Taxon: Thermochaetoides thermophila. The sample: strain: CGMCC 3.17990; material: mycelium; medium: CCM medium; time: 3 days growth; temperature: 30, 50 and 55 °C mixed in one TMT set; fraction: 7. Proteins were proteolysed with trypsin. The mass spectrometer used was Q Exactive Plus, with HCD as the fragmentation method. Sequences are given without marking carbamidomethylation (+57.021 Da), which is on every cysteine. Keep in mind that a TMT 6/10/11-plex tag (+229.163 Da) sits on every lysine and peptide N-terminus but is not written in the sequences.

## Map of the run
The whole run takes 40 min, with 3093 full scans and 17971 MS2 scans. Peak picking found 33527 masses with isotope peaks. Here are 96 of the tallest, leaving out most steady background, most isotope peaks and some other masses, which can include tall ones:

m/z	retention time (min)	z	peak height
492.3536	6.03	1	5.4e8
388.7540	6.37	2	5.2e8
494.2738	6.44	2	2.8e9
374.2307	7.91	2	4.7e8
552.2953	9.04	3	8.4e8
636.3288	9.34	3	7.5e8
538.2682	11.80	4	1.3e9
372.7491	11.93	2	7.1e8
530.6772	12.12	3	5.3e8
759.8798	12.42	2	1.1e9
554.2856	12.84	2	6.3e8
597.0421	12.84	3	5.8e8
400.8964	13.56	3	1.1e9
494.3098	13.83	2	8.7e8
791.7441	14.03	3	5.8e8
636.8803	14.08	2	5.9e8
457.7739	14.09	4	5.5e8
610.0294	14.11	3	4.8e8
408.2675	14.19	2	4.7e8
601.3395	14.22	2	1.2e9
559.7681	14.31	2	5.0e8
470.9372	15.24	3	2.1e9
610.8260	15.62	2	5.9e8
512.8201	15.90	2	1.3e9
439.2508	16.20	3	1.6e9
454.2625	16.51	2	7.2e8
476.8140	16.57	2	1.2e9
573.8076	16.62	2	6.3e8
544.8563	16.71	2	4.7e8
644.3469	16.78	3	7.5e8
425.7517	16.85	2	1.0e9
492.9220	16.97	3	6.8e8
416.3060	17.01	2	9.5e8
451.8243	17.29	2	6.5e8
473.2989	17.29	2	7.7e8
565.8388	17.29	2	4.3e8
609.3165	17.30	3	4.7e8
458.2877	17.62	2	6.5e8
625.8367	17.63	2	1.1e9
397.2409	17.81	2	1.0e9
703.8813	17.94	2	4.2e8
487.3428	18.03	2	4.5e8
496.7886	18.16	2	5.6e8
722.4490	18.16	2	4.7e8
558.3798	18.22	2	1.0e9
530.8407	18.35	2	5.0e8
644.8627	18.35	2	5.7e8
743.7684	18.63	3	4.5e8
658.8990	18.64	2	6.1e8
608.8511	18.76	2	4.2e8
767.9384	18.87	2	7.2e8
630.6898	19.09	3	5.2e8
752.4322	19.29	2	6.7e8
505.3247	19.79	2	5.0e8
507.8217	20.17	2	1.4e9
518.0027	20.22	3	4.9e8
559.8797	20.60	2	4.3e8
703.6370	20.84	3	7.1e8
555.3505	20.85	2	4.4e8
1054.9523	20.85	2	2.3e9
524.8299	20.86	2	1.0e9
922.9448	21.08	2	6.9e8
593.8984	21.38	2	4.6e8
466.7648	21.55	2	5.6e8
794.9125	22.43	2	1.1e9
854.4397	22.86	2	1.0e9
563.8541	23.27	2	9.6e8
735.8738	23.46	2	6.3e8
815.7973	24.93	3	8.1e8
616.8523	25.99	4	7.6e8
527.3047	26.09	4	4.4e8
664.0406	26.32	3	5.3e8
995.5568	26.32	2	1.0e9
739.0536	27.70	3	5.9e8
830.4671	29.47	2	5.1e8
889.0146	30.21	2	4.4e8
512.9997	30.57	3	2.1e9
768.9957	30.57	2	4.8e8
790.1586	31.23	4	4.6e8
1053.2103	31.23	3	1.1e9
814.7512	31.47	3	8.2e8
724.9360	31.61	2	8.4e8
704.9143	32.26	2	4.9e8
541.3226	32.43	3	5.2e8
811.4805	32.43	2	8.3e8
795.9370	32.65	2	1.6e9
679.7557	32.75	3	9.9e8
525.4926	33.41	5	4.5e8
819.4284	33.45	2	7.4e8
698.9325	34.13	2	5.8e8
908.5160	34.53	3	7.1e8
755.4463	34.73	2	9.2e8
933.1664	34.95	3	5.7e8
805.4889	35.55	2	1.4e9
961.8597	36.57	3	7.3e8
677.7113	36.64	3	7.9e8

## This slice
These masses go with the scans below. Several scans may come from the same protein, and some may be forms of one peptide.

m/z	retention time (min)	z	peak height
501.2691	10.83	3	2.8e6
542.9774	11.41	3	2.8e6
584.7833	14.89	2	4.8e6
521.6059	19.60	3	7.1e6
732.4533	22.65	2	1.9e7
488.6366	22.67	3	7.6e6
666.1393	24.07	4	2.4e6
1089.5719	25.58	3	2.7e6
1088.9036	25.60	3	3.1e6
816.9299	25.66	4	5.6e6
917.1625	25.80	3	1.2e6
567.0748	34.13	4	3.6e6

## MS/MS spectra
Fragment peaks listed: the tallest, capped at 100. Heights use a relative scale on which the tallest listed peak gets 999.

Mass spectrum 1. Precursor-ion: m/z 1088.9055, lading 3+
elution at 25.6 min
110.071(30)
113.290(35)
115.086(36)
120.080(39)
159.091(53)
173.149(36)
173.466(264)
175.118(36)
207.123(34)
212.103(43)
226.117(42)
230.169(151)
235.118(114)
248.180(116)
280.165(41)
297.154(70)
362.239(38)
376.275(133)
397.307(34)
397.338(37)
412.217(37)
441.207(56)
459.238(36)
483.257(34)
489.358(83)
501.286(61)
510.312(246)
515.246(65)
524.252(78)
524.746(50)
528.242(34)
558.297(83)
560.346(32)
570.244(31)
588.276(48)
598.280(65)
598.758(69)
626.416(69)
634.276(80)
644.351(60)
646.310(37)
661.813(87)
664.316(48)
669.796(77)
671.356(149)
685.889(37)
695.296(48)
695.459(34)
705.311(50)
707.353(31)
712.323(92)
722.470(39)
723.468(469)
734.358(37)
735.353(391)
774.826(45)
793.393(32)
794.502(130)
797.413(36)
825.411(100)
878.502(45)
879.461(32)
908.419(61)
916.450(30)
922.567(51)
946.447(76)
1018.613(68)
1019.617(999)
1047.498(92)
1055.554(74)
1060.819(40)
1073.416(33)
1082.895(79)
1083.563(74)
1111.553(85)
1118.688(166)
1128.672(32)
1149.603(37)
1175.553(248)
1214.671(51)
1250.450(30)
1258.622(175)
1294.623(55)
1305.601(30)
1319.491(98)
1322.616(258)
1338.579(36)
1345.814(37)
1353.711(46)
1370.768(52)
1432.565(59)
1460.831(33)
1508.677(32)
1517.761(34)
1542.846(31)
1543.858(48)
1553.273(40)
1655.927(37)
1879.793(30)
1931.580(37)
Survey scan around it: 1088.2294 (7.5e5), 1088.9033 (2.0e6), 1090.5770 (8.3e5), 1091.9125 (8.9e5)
Assignments: y1 376.28, y2 489.36, y3 626.42, y4 723.47, y4++ 362.24, y5 794.50, y6 922.57, y7 1019.62, y7++ 510.31, y8 1118.69, y10 1345.81, y11 1460.83, b4 664.32, b5 735.35, b7 946.45, b8 1047.50, b9 1175.55, b10 1322.62, b4-H2O 646.31, b5-CH4SO 671.36, b9-CH4SO 1111.55, b10-CH4SO 1258.62, b10-NH3 1305.60, a5 707.35, a10 1294.62, precursor-H2O+++ 1082.90, int. PH-CO 207.12, int. PN 212.10, int. PQ 226.12, int. PH 235.12, int. PQA 297.15, int. PSLN 412.22, int. PNTQ 441.21, int. PSLNA 483.26, int. PNTQF 588.28, int. PSLNAD 598.28, int. PQAPHI 644.35, imm H 110.07, imm F 120.08, cleaved tag 230.17
Peptide candidates:
1) M(ox)GETAPNTQFPSLNADNIVPQAPHIK (confident)
Protein: Isopenicillin N synthase-like Fe(2+) 2OG dioxygenase domain-containing protein (CTHT_0021570, G0S3K4, Chaetomium thermophilum)

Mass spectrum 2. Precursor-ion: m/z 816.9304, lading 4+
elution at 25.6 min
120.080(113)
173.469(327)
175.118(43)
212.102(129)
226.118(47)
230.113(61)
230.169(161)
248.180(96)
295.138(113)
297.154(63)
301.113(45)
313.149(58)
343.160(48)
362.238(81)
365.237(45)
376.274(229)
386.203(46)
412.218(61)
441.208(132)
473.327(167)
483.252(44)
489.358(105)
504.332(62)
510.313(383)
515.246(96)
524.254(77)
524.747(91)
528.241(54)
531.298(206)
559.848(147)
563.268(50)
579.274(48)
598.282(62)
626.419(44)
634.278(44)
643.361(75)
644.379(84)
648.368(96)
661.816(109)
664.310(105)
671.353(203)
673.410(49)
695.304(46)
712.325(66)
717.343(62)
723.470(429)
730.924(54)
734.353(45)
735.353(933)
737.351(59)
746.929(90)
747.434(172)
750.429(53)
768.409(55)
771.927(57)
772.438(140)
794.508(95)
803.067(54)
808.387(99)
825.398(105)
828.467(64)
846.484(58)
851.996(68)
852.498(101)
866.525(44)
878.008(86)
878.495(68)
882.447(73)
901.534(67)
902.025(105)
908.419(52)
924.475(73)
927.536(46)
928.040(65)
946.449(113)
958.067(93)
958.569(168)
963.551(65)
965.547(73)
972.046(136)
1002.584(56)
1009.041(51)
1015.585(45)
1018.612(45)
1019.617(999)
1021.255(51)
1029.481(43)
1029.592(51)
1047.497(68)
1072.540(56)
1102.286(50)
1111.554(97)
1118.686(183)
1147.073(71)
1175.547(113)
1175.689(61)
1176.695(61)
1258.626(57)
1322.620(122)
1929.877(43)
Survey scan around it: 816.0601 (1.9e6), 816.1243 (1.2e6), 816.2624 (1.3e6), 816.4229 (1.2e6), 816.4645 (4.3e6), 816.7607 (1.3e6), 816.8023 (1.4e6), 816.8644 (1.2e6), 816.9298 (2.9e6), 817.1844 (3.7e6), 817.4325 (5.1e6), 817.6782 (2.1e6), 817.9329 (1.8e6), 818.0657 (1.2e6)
The same neutral mass as scan 1, at another charge and at about the same time. Recurring here: scan 1's y2, y3, y4, y4++, y5, y7, y7++ and y8.
Assignments: y1 376.27, y2 489.36, y3 626.42, y4 723.47, y4++ 362.24, y5 794.51, y7 1019.62, y7++ 510.31, y8 1118.69, y8++ 559.85, y10++ 673.41, y11++ 730.92, y16++ 972.05, y16+++ 648.37, b3 563.27, b4 664.31, b5 735.35, b7 946.45, b8 1047.50, b9 1175.55, b10 1322.62, y7-NH3 1002.58, b5-CH4SO 671.35, b5-H2O 717.34, b6-CH4SO 768.41, b7-CH4SO 882.45, b8-H2O 1029.48, b9-CH4SO 1111.55, b10-CH4SO 1258.63, int. PN 212.10, int. PQ 226.12, int. TQ 230.11, int. PNT-H2O 295.14, int. PQA 297.15, int. NAD 301.11, int. PNT 313.15, int. DNI 343.16, int. SLNA 386.20, int. PSLN 412.22, int. PNTQ 441.21, int. PSLNA 483.25, int. PSLNAD 598.28, imm F 120.08, cleaved tag 230.17
Peptide candidates:
1) M(ox)GETAPNTQFPSLNADNIVPQAPHIK (confident)
Protein: Isopenicillin N synthase-like Fe(2+) 2OG dioxygenase domain-containing protein (CTHT_0021570, G0S3K4, Chaetomium thermophilum)

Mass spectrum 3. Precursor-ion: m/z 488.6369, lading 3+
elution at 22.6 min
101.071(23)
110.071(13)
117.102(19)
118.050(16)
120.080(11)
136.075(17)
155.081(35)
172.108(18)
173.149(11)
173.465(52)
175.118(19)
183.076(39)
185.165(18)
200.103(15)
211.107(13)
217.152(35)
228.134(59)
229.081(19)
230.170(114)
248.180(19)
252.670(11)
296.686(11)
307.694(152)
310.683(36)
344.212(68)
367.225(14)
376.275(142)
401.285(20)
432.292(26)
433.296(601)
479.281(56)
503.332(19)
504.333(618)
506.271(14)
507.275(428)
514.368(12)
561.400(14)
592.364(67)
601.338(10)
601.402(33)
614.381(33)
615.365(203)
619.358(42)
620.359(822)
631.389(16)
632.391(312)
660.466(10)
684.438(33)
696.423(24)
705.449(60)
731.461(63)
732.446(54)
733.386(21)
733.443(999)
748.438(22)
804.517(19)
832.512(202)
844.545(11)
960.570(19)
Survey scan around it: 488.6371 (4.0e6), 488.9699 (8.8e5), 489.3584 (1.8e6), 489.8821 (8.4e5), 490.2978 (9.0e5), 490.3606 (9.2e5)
Assignments: y1 376.28, y2 433.30, y2++ 217.15, y3 504.33, y3++ 252.67, y4 632.39, y5 731.46, y6 844.55, b1 344.21, b2 507.28, b3 620.36, b4 733.44, b5 832.51, b6 960.57, y4-H2O 614.38, y4-NH3 615.37, a2 479.28, a3 592.36, a4 705.45, a5 804.52, precursor++ 732.45, int. QA-CO 172.11, int. QA 200.10, int. VQ 228.13, imm Q 101.07, imm Y 136.08, cleaved tag 230.17
Peptide candidates:
1) NYLLVQAGK (confident)
Protein: Isopenicillin N synthase-like Fe(2+) 2OG dioxygenase domain-containing protein (CTHT_0021570, G0S3K4, Chaetomium thermophilum)

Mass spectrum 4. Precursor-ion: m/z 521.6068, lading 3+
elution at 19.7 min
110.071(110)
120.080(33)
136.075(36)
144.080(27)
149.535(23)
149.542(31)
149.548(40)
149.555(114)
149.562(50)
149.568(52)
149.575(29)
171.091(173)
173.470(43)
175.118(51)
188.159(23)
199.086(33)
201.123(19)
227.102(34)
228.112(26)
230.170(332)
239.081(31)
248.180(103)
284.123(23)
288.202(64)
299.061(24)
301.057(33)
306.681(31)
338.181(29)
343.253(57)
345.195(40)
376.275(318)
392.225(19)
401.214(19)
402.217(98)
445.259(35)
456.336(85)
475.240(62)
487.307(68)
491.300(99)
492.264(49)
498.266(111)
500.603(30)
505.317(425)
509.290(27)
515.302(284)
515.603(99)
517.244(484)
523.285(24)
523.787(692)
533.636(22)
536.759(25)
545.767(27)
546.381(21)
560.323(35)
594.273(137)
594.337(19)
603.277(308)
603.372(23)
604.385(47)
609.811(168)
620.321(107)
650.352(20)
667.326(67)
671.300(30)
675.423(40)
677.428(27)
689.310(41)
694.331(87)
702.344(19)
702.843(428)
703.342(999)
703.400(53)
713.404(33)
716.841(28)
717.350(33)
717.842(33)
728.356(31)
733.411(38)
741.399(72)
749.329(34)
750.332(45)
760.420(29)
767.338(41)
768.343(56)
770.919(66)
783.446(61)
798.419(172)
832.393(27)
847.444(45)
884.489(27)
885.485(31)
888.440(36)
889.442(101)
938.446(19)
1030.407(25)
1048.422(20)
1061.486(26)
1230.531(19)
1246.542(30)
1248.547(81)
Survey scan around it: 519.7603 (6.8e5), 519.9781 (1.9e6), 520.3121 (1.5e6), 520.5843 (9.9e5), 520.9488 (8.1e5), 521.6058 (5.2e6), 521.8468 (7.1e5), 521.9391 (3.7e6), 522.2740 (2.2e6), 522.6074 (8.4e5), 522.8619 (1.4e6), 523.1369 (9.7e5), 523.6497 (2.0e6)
Assignments: y1 175.12, y3 401.21, y4 498.27, y6 728.36, b2 492.26, b3 620.32, b4 733.41, imm F 120.08, cleaved tag 230.17
Peptide candidates:
1) FDQLTTEPPER as its M+1 isotope (tentative)
Protein: Modin (CTHT_0021150, G0S8B5, Chaetomium thermophilum), if the peptide is right

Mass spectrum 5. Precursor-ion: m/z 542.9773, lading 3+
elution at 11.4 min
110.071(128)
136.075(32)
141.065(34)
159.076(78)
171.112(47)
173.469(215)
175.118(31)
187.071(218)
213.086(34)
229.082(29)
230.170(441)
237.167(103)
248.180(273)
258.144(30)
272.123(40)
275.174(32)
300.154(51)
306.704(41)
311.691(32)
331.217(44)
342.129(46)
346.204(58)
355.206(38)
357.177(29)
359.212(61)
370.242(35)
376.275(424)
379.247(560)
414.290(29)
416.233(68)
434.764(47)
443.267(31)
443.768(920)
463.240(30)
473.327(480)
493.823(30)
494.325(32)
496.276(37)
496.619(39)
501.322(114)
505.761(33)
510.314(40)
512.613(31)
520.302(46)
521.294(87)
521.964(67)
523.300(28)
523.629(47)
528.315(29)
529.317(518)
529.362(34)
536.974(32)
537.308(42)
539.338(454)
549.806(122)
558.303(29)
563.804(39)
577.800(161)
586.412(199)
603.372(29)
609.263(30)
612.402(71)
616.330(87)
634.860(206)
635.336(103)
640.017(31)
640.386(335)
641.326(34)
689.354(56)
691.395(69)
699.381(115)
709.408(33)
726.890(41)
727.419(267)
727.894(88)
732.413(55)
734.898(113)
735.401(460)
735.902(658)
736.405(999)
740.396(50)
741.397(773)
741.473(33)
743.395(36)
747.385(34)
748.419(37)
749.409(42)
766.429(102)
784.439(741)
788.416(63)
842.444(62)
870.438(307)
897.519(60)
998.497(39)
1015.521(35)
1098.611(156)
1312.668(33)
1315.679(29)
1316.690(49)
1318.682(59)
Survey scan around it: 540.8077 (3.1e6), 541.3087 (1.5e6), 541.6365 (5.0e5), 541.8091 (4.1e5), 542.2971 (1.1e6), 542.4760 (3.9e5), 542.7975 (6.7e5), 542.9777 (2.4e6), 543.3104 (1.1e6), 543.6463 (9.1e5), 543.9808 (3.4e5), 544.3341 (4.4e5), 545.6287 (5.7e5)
Assignments: y1 376.28, y2 473.33, y2++ 237.17, y4++ 379.25, y5++ 443.77, y7 1098.61, y7++ 549.81, y9++ 634.86, b1 359.21, b2 416.23, b3 529.32, b5 741.40, b6 870.44, b7 998.50, b8++ 577.80, y3-NH3 612.40, y3-NH3++ 306.70, y5-H2O++ 434.76, a1 331.22, a3 501.32, a6 842.44, precursor-H2O+++ 536.97, int. PDE 342.13, cleaved tag 230.17, precursor-H2O+++ 13C 537.31
Peptide candidates:
1) EGLPDEQRPK (confident)
Protein: Kinase (CTHT_0007120, G0RYL5, Chaetomium thermophilum)

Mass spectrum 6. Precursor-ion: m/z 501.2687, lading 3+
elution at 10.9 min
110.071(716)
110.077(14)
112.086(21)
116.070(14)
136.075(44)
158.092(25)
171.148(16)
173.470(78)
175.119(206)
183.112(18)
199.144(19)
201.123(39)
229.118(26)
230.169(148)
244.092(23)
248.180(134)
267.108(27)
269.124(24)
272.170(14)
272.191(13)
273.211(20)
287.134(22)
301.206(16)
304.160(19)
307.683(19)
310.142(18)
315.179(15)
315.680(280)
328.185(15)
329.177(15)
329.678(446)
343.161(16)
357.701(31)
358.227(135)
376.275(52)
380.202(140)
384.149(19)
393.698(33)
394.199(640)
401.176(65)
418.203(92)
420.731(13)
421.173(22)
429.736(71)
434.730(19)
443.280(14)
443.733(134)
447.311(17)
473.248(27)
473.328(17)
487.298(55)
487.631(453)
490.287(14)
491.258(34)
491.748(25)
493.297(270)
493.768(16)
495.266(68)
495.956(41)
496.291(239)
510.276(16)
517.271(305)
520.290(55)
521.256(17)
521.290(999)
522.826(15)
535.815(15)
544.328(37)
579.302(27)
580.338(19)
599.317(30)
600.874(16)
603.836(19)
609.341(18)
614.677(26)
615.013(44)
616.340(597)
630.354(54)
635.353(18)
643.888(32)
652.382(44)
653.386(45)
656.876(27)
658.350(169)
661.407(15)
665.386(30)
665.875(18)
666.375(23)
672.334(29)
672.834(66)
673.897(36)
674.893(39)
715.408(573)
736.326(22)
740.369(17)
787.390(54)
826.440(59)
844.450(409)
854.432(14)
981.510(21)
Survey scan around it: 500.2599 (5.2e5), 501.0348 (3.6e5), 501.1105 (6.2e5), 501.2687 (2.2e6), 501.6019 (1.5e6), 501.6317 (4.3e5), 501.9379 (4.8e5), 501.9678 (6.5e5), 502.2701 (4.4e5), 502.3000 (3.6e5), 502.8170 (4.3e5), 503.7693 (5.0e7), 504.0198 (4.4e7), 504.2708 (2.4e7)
Assignments: y1 175.12, y2 304.16, y3 418.20, y4 517.27, y5 616.34, y6 715.41, y7 844.45, y8 981.51, y8++ 491.26, b1 301.21, b2 358.23, b3 521.29, b4 658.35, b4++ 329.68, b5 787.39, b5++ 394.20, b6++ 443.73, y1-NH3 158.09, y2-NH3 287.13, y3-NH3 401.18, y5-NH3 599.32, y7-H2O 826.44, b6-H2O++ 434.73, a1 273.21, a3 493.30, a4 630.35, precursor-H2O+++ 495.27, int. VV-CO 171.15, int. VV 199.14, int. EV-CO 201.12, int. EV 229.12, int. NE 244.09, int. HE 267.11, int. EVV 328.19, int. VNE 343.16, imm H 110.07, imm R-NH3 112.09, imm Y 136.08, cleaved tag 230.17
Peptide candidates:
1) AGYHEVVVNER (confident)
Protein: Isopenicillin N synthase-like Fe(2+) 2OG dioxygenase domain-containing protein (CTHT_0021570, G0S3K4, Chaetomium thermophilum)

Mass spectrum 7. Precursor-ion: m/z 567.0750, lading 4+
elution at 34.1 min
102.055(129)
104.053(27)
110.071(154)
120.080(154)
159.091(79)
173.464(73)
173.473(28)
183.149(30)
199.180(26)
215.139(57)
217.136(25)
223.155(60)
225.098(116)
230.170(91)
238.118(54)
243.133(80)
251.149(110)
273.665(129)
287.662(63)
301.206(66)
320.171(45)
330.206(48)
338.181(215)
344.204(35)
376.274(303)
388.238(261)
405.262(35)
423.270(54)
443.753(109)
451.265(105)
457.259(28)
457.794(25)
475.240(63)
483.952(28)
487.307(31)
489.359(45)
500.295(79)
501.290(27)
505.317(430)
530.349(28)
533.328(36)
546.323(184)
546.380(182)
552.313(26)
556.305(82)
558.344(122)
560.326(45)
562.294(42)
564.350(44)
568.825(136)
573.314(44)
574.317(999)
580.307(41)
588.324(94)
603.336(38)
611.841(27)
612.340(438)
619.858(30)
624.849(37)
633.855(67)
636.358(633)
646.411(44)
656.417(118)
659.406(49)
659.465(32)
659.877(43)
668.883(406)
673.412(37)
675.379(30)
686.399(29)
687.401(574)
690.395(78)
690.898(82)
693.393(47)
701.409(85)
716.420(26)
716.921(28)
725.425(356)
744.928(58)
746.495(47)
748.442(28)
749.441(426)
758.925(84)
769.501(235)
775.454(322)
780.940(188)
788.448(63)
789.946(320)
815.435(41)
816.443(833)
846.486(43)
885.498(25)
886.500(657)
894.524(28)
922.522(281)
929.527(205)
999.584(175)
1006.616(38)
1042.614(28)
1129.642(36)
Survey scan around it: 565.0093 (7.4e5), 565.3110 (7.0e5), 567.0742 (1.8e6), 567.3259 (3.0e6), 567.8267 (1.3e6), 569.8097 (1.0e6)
Assignments: y1 376.27, y2 505.32, y3 636.36, y4 749.44, y5 886.50, y5++ 443.75, y6 999.58, y6++ 500.30, y7++ 568.83, y8++ 612.34, y9++ 668.88, y10++ 725.43, y10+++ 483.95, y11++ 789.95, y12++ 846.49, b1 301.21, b2 388.24, b3 574.32, b4 687.40, b5 816.44, b6 929.53, b7 1042.61, b8 1129.64, b9++ 633.86, b10++ 690.40, b11++ 758.93, y2-H2O 487.31, y8-H2O++ 603.34, y9-H2O++ 659.88, y10-H2O++ 716.42, y11-H2O++ 780.94, b3-H2O 556.31, b9-H2O++ 624.85, a3 546.32, a4 659.41, a5 788.45, int. LE-CO 215.14, int. HL-CO 223.16, int. SH 225.10, int. LE 243.13, int. HL 251.15, int. LSH-H2O 320.17, int. LSH 338.18, int. LLSH 451.27, int. SHLH 475.24, int. HLHL 501.29, imm E 102.06, imm M 104.05, imm H 110.07, imm W 159.09, cleaved tag 230.17, b10++ 13C 690.90, y10-H2O++ 13C 716.92
Peptide candidates:
1) ASWLELLSHLHLMEK (confident)
Protein: Modin (CTHT_0021150, G0S8B5, Chaetomium thermophilum)

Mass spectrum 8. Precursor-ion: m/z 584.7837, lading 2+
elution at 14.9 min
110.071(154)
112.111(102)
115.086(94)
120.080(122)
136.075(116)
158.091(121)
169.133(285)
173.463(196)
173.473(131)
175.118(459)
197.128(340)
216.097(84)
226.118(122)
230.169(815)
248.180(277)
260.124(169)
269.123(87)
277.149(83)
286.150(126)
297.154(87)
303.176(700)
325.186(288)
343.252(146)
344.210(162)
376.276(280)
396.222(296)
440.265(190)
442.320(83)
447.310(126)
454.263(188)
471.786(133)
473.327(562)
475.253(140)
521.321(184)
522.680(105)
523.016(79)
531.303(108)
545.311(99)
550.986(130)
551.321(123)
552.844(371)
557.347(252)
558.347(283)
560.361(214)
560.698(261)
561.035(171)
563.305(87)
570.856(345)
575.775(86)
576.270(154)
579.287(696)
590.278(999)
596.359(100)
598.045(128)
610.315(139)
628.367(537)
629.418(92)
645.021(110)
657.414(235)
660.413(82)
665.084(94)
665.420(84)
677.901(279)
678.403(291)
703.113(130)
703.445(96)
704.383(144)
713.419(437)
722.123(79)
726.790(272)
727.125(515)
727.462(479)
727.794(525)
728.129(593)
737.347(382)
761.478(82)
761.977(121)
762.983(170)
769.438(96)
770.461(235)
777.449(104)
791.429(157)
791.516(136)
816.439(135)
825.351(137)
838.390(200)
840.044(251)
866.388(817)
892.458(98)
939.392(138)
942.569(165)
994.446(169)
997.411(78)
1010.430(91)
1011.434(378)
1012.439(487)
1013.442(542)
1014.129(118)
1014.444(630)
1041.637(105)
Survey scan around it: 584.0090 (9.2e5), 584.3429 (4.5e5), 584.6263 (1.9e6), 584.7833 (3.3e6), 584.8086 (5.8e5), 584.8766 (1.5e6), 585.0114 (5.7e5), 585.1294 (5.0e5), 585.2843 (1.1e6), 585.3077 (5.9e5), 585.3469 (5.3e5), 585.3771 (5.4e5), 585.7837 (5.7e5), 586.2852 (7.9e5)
Assignments: y1 175.12, y2 303.18, y4 579.29, y6 825.35, b1 344.21, b2 475.25, b3 590.28, b4 737.35, b5 866.39, b6 994.45, y1-NH3 158.09, y2-NH3 286.15, a5 838.39, precursor-H2O++ 575.78, precursor-NH3++ 576.27, imm F 120.08, cleaved tag 230.17
Peptide candidates:
1) NMDFEQR (confident)
Protein: TRAM, LAG1 and CLN8 domain-containing protein (CTHT_0003270, G0RZK4, Chaetomium thermophilum)

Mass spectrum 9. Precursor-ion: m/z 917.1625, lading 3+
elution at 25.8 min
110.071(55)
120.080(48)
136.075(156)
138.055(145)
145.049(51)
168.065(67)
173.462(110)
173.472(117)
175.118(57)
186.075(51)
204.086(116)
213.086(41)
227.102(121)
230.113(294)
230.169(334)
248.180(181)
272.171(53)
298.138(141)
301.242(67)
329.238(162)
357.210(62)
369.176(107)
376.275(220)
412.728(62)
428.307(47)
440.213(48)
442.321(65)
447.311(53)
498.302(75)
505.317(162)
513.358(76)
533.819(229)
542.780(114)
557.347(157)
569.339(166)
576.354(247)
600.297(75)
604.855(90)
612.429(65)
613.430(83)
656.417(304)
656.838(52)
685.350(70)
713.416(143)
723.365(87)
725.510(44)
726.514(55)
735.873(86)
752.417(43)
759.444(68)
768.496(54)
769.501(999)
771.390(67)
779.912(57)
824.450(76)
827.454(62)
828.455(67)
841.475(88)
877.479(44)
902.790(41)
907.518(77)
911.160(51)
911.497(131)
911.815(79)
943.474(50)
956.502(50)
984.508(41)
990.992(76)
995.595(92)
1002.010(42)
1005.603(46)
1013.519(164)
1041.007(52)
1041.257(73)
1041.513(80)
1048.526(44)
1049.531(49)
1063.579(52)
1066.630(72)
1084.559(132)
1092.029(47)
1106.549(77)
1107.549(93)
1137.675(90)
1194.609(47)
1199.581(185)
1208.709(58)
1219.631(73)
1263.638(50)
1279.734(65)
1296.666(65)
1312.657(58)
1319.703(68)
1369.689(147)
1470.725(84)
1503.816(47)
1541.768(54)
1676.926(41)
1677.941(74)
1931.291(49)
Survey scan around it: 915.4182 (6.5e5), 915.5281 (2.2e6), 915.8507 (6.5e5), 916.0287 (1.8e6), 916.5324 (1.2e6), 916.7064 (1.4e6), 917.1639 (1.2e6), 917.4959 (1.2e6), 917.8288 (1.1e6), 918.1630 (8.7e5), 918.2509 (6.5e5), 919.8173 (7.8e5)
Assignments: y1 376.28, y2 505.32, y3 576.35, y4 713.42, y4++ 357.21, y5 841.48, y6 956.50, y7 1013.52, y8 1084.56, y8++ 542.78, y9 1199.58, y9++ 600.30, y10 1312.66, y10++ 656.84, y11 1369.69, y11++ 685.35, y12 1470.73, y12++ 735.87, y13 1541.77, y13++ 771.39, y18++ 990.99, b1 329.24, b2 428.31, b3 557.35, b4 656.42, b5 769.50, b7 995.60, b8 1066.63, b9 1137.68, b10 1208.71, b11 1279.73, y5-NH3 824.45, y5-NH3++ 412.73, a1 301.24, precursor-H2O+++ 911.16, precursor-NH3+++ 911.50, int. PE 227.10, int. ATG 230.11, int. PEA 298.14, int. PEAA 369.18, int. PEAAA 440.21, imm H 110.07, cleaved tag 230.17
Peptide candidates:
1) VVEVLPEAAAATGIDAGDQHAEK (confident)
Protein: Ribosomal protein L9 domain-containing protein (CTHT_0010280, G0S0J9, Chaetomium thermophilum)

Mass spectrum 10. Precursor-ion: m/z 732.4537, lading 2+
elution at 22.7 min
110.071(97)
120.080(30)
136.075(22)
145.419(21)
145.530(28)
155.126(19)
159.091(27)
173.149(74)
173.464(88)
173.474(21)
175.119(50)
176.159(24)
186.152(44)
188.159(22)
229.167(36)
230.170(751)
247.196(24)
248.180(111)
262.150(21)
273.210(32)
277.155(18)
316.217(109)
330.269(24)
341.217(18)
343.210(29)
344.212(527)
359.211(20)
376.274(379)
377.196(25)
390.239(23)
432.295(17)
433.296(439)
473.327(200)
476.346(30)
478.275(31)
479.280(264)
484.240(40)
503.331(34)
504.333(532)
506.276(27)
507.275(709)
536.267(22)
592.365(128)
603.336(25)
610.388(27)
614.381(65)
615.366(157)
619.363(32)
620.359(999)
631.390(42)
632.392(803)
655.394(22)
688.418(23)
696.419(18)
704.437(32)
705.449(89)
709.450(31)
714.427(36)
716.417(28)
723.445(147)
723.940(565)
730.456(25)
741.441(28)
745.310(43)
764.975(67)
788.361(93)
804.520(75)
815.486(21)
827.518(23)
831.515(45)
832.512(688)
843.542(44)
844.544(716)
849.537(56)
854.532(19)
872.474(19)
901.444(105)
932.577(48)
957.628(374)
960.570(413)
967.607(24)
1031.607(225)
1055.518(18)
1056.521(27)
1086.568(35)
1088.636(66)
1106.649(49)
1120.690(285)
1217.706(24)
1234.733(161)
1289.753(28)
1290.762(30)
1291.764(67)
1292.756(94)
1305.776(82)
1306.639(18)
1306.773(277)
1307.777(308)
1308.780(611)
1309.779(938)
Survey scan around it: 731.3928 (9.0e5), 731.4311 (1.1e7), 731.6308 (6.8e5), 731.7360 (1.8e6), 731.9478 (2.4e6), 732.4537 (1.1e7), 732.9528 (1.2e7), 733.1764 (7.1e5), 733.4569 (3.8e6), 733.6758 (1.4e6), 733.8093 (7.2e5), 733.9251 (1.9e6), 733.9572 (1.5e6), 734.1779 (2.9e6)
The same neutral mass as scan 3, at another charge and at about the same time. The peaks in common include scan 3's b3, b5, b6, y1, y2, y3, y4 and y6.
Assignments: y1 376.27, y2 433.30, y3 504.33, y4 632.39, y6 844.54, y7 957.63, y8 1120.69, b1 344.21, b2 507.28, b3 620.36, b5 832.51, b6 960.57, b7 1031.61, b8 1088.64, y4-H2O 614.38, y4-NH3 615.37, y5-NH3 714.43, y6-NH3 827.52, b3-NH3 603.34, b4-NH3 716.42, b5-NH3 815.49, a1 316.22, a2 479.28, a3 592.37, a5 804.52, a6 932.58, precursor-H2O++ 723.45, precursor-NH3++ 723.94, int. YL 277.16, int. LVQ 341.22, int. YLL 390.24, imm Y 136.08, cleaved tag 230.17
Peptide candidates:
1) NYLLVQAGK (confident)
Protein: Isopenicillin N synthase-like Fe(2+) 2OG dioxygenase domain-containing protein (CTHT_0021570, G0S3K4, Chaetomium thermophilum)

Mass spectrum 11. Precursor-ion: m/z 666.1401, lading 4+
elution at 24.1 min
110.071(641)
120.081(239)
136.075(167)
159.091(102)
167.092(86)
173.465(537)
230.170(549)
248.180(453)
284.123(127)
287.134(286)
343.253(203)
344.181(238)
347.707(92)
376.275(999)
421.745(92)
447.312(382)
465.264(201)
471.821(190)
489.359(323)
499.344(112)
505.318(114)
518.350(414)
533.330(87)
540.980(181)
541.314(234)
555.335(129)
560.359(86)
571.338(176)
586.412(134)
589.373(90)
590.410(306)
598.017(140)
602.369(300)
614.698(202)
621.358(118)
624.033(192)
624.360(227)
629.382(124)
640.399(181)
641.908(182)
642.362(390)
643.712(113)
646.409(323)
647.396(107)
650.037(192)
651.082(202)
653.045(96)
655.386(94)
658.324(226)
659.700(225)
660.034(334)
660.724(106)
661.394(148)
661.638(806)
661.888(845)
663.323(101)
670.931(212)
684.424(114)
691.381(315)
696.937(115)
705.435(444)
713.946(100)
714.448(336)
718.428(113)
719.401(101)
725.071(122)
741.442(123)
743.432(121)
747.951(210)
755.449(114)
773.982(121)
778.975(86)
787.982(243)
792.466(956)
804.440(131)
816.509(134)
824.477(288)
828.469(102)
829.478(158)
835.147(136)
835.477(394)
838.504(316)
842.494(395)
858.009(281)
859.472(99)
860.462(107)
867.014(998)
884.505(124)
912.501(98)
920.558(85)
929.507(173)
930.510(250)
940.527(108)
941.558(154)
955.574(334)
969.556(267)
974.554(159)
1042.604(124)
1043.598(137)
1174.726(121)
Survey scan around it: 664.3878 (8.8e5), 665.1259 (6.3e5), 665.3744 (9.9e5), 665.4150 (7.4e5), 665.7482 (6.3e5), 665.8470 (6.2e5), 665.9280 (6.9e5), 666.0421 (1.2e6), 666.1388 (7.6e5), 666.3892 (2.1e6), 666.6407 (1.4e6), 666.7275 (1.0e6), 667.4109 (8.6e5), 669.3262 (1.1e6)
Assignments: y1 376.28, y2 489.36, y3 590.41, y4 705.44, y5 792.47, y6++ 465.26, y14++ 860.46, b1 343.25, b4++ 471.82, b8++ 670.93, b9++ 714.45, b10++ 787.98, b11++ 838.50, b12++ 867.01, b13+++ 624.03, b14+++ 653.05, b15+++ 691.38, b16+++ 725.07, y6-NH3 912.50, b10-H2O++ 778.98, b12-H2O++ 858.01, precursor-H2O++++ 661.64, precursor-NH3++++ 661.89, imm H 110.07, imm F 120.08, cleaved tag 230.17
Peptide candidates:
1) LELKPTSLSFTGHSDTLK (confident)
Protein: Putative Co-chaperone protein (CTHT_0005590, G0RY65, Chaetomium thermophilum)

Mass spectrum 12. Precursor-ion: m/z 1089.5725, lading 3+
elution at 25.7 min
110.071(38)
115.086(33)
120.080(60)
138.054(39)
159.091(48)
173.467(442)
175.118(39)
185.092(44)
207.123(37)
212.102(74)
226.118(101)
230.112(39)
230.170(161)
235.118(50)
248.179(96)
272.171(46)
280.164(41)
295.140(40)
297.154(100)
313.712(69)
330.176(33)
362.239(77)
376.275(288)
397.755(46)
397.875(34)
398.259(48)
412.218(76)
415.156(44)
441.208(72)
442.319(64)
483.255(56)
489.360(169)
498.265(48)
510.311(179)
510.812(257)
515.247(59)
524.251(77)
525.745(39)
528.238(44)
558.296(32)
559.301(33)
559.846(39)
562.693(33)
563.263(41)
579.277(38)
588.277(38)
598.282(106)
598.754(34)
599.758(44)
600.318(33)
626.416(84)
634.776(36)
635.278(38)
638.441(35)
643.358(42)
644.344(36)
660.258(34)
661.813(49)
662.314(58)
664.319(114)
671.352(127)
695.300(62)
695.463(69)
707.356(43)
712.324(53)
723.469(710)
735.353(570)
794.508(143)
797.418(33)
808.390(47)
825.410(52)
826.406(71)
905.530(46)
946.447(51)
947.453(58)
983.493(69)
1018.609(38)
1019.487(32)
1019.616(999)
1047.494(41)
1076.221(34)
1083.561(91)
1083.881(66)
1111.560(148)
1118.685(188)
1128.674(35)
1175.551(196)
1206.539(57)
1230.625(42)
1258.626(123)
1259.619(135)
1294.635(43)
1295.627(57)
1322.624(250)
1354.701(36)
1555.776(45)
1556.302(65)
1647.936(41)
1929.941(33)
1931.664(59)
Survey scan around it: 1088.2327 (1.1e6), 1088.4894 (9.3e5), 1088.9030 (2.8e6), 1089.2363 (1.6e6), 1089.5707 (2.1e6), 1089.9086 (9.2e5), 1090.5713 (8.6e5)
Assignments: y1 376.28, y2 489.36, y3 626.42, y3++ 313.71, y4 723.47, y4++ 362.24, y5 794.51, y5++ 397.76, y7 1019.62, y7++ 510.31, y8 1118.69, y8++ 559.85, b3 563.26, b4 664.32, b5 735.35, b7 946.45, b8 1047.49, b9 1175.55, b10 1322.62, y6-NH3 905.53, b4-CH4SO 600.32, b5-CH4SO 671.35, b8-CH4SO 983.49, b9-CH4SO 1111.56, b10-CH4SO 1258.63, a5 707.36, int. PS 185.09, int. PH-CO 207.12, int. PN 212.10, int. PQ 226.12, int. TQ 230.11, int. PH 235.12, int. PQA 297.15, int. PSLN 412.22, int. NADN 415.16, int. PNTQ 441.21, int. PSLNA 483.26, int. PNTQF 588.28, int. PSLNAD 598.28, imm H 110.07, imm F 120.08, cleaved tag 230.17, y5++ 13C 398.26, y7++ 13C 510.81, b7 13C 947.45, b10-CH4SO 13C 1259.62
Peptide candidates:
1) M(ox)GETAPNTQFPSLNADNIVPQAPHIK as its M+2 isotope (fairly confident)
Protein: Isopenicillin N synthase-like Fe(2+) 2OG dioxygenase domain-containing protein (CTHT_0021570, G0S3K4, Chaetomium thermophilum)

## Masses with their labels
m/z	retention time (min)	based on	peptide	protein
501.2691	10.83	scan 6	AGYHEVVVNER	Isopenicillin N synthase-like Fe(2+) 2OG dioxygenase domain-containing protein (G0S3K4)
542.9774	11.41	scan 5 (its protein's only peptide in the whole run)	EGLPDEQRPK	Kinase (G0RYL5) (rests on one peptide)
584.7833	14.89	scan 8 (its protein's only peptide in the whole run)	NMDFEQR	TRAM, LAG1 and CLN8 domain-containing protein (G0RZK4) (rests on one peptide)
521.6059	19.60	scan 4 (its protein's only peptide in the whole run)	FDQLTTEPPER as its M+1 isotope (uncertain)	Modin (G0S8B5), if the peptide is right (rests on one peptide)
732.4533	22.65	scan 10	NYLLVQAGK	Isopenicillin N synthase-like Fe(2+) 2OG dioxygenase domain-containing protein (G0S3K4)
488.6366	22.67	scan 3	NYLLVQAGK	Isopenicillin N synthase-like Fe(2+) 2OG dioxygenase domain-containing protein (G0S3K4)
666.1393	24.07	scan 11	LELKPTSLSFTGHSDTLK	Putative Co-chaperone protein (G0RY65)
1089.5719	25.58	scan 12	M(ox)GETAPNTQFPSLNADNIVPQAPHIK as its M+2 isotope	Isopenicillin N synthase-like Fe(2+) 2OG dioxygenase domain-containing protein (G0S3K4)
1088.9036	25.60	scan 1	M(ox)GETAPNTQFPSLNADNIVPQAPHIK	Isopenicillin N synthase-like Fe(2+) 2OG dioxygenase domain-containing protein (G0S3K4)
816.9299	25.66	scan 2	M(ox)GETAPNTQFPSLNADNIVPQAPHIK	Isopenicillin N synthase-like Fe(2+) 2OG dioxygenase domain-containing protein (G0S3K4)
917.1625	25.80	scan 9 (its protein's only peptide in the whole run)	VVEVLPEAAAATGIDAGDQHAEK	Ribosomal protein L9 domain-containing protein (G0S0J9) (rests on one peptide)
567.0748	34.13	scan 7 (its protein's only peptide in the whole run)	ASWLELLSHLHLMEK	Modin (G0S8B5) (rests on one peptide)

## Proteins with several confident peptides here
- Scans 1, 2, 3, 6, 10 and 12: 3 peptides of Isopenicillin N synthase-like Fe(2+) 2OG dioxygenase domain-containing protein (CTHT_0021570, G0S3K4, Chaetomium thermophilum). These scans cover residues 136-161, 266-274 and 286-296 of its 441 residues.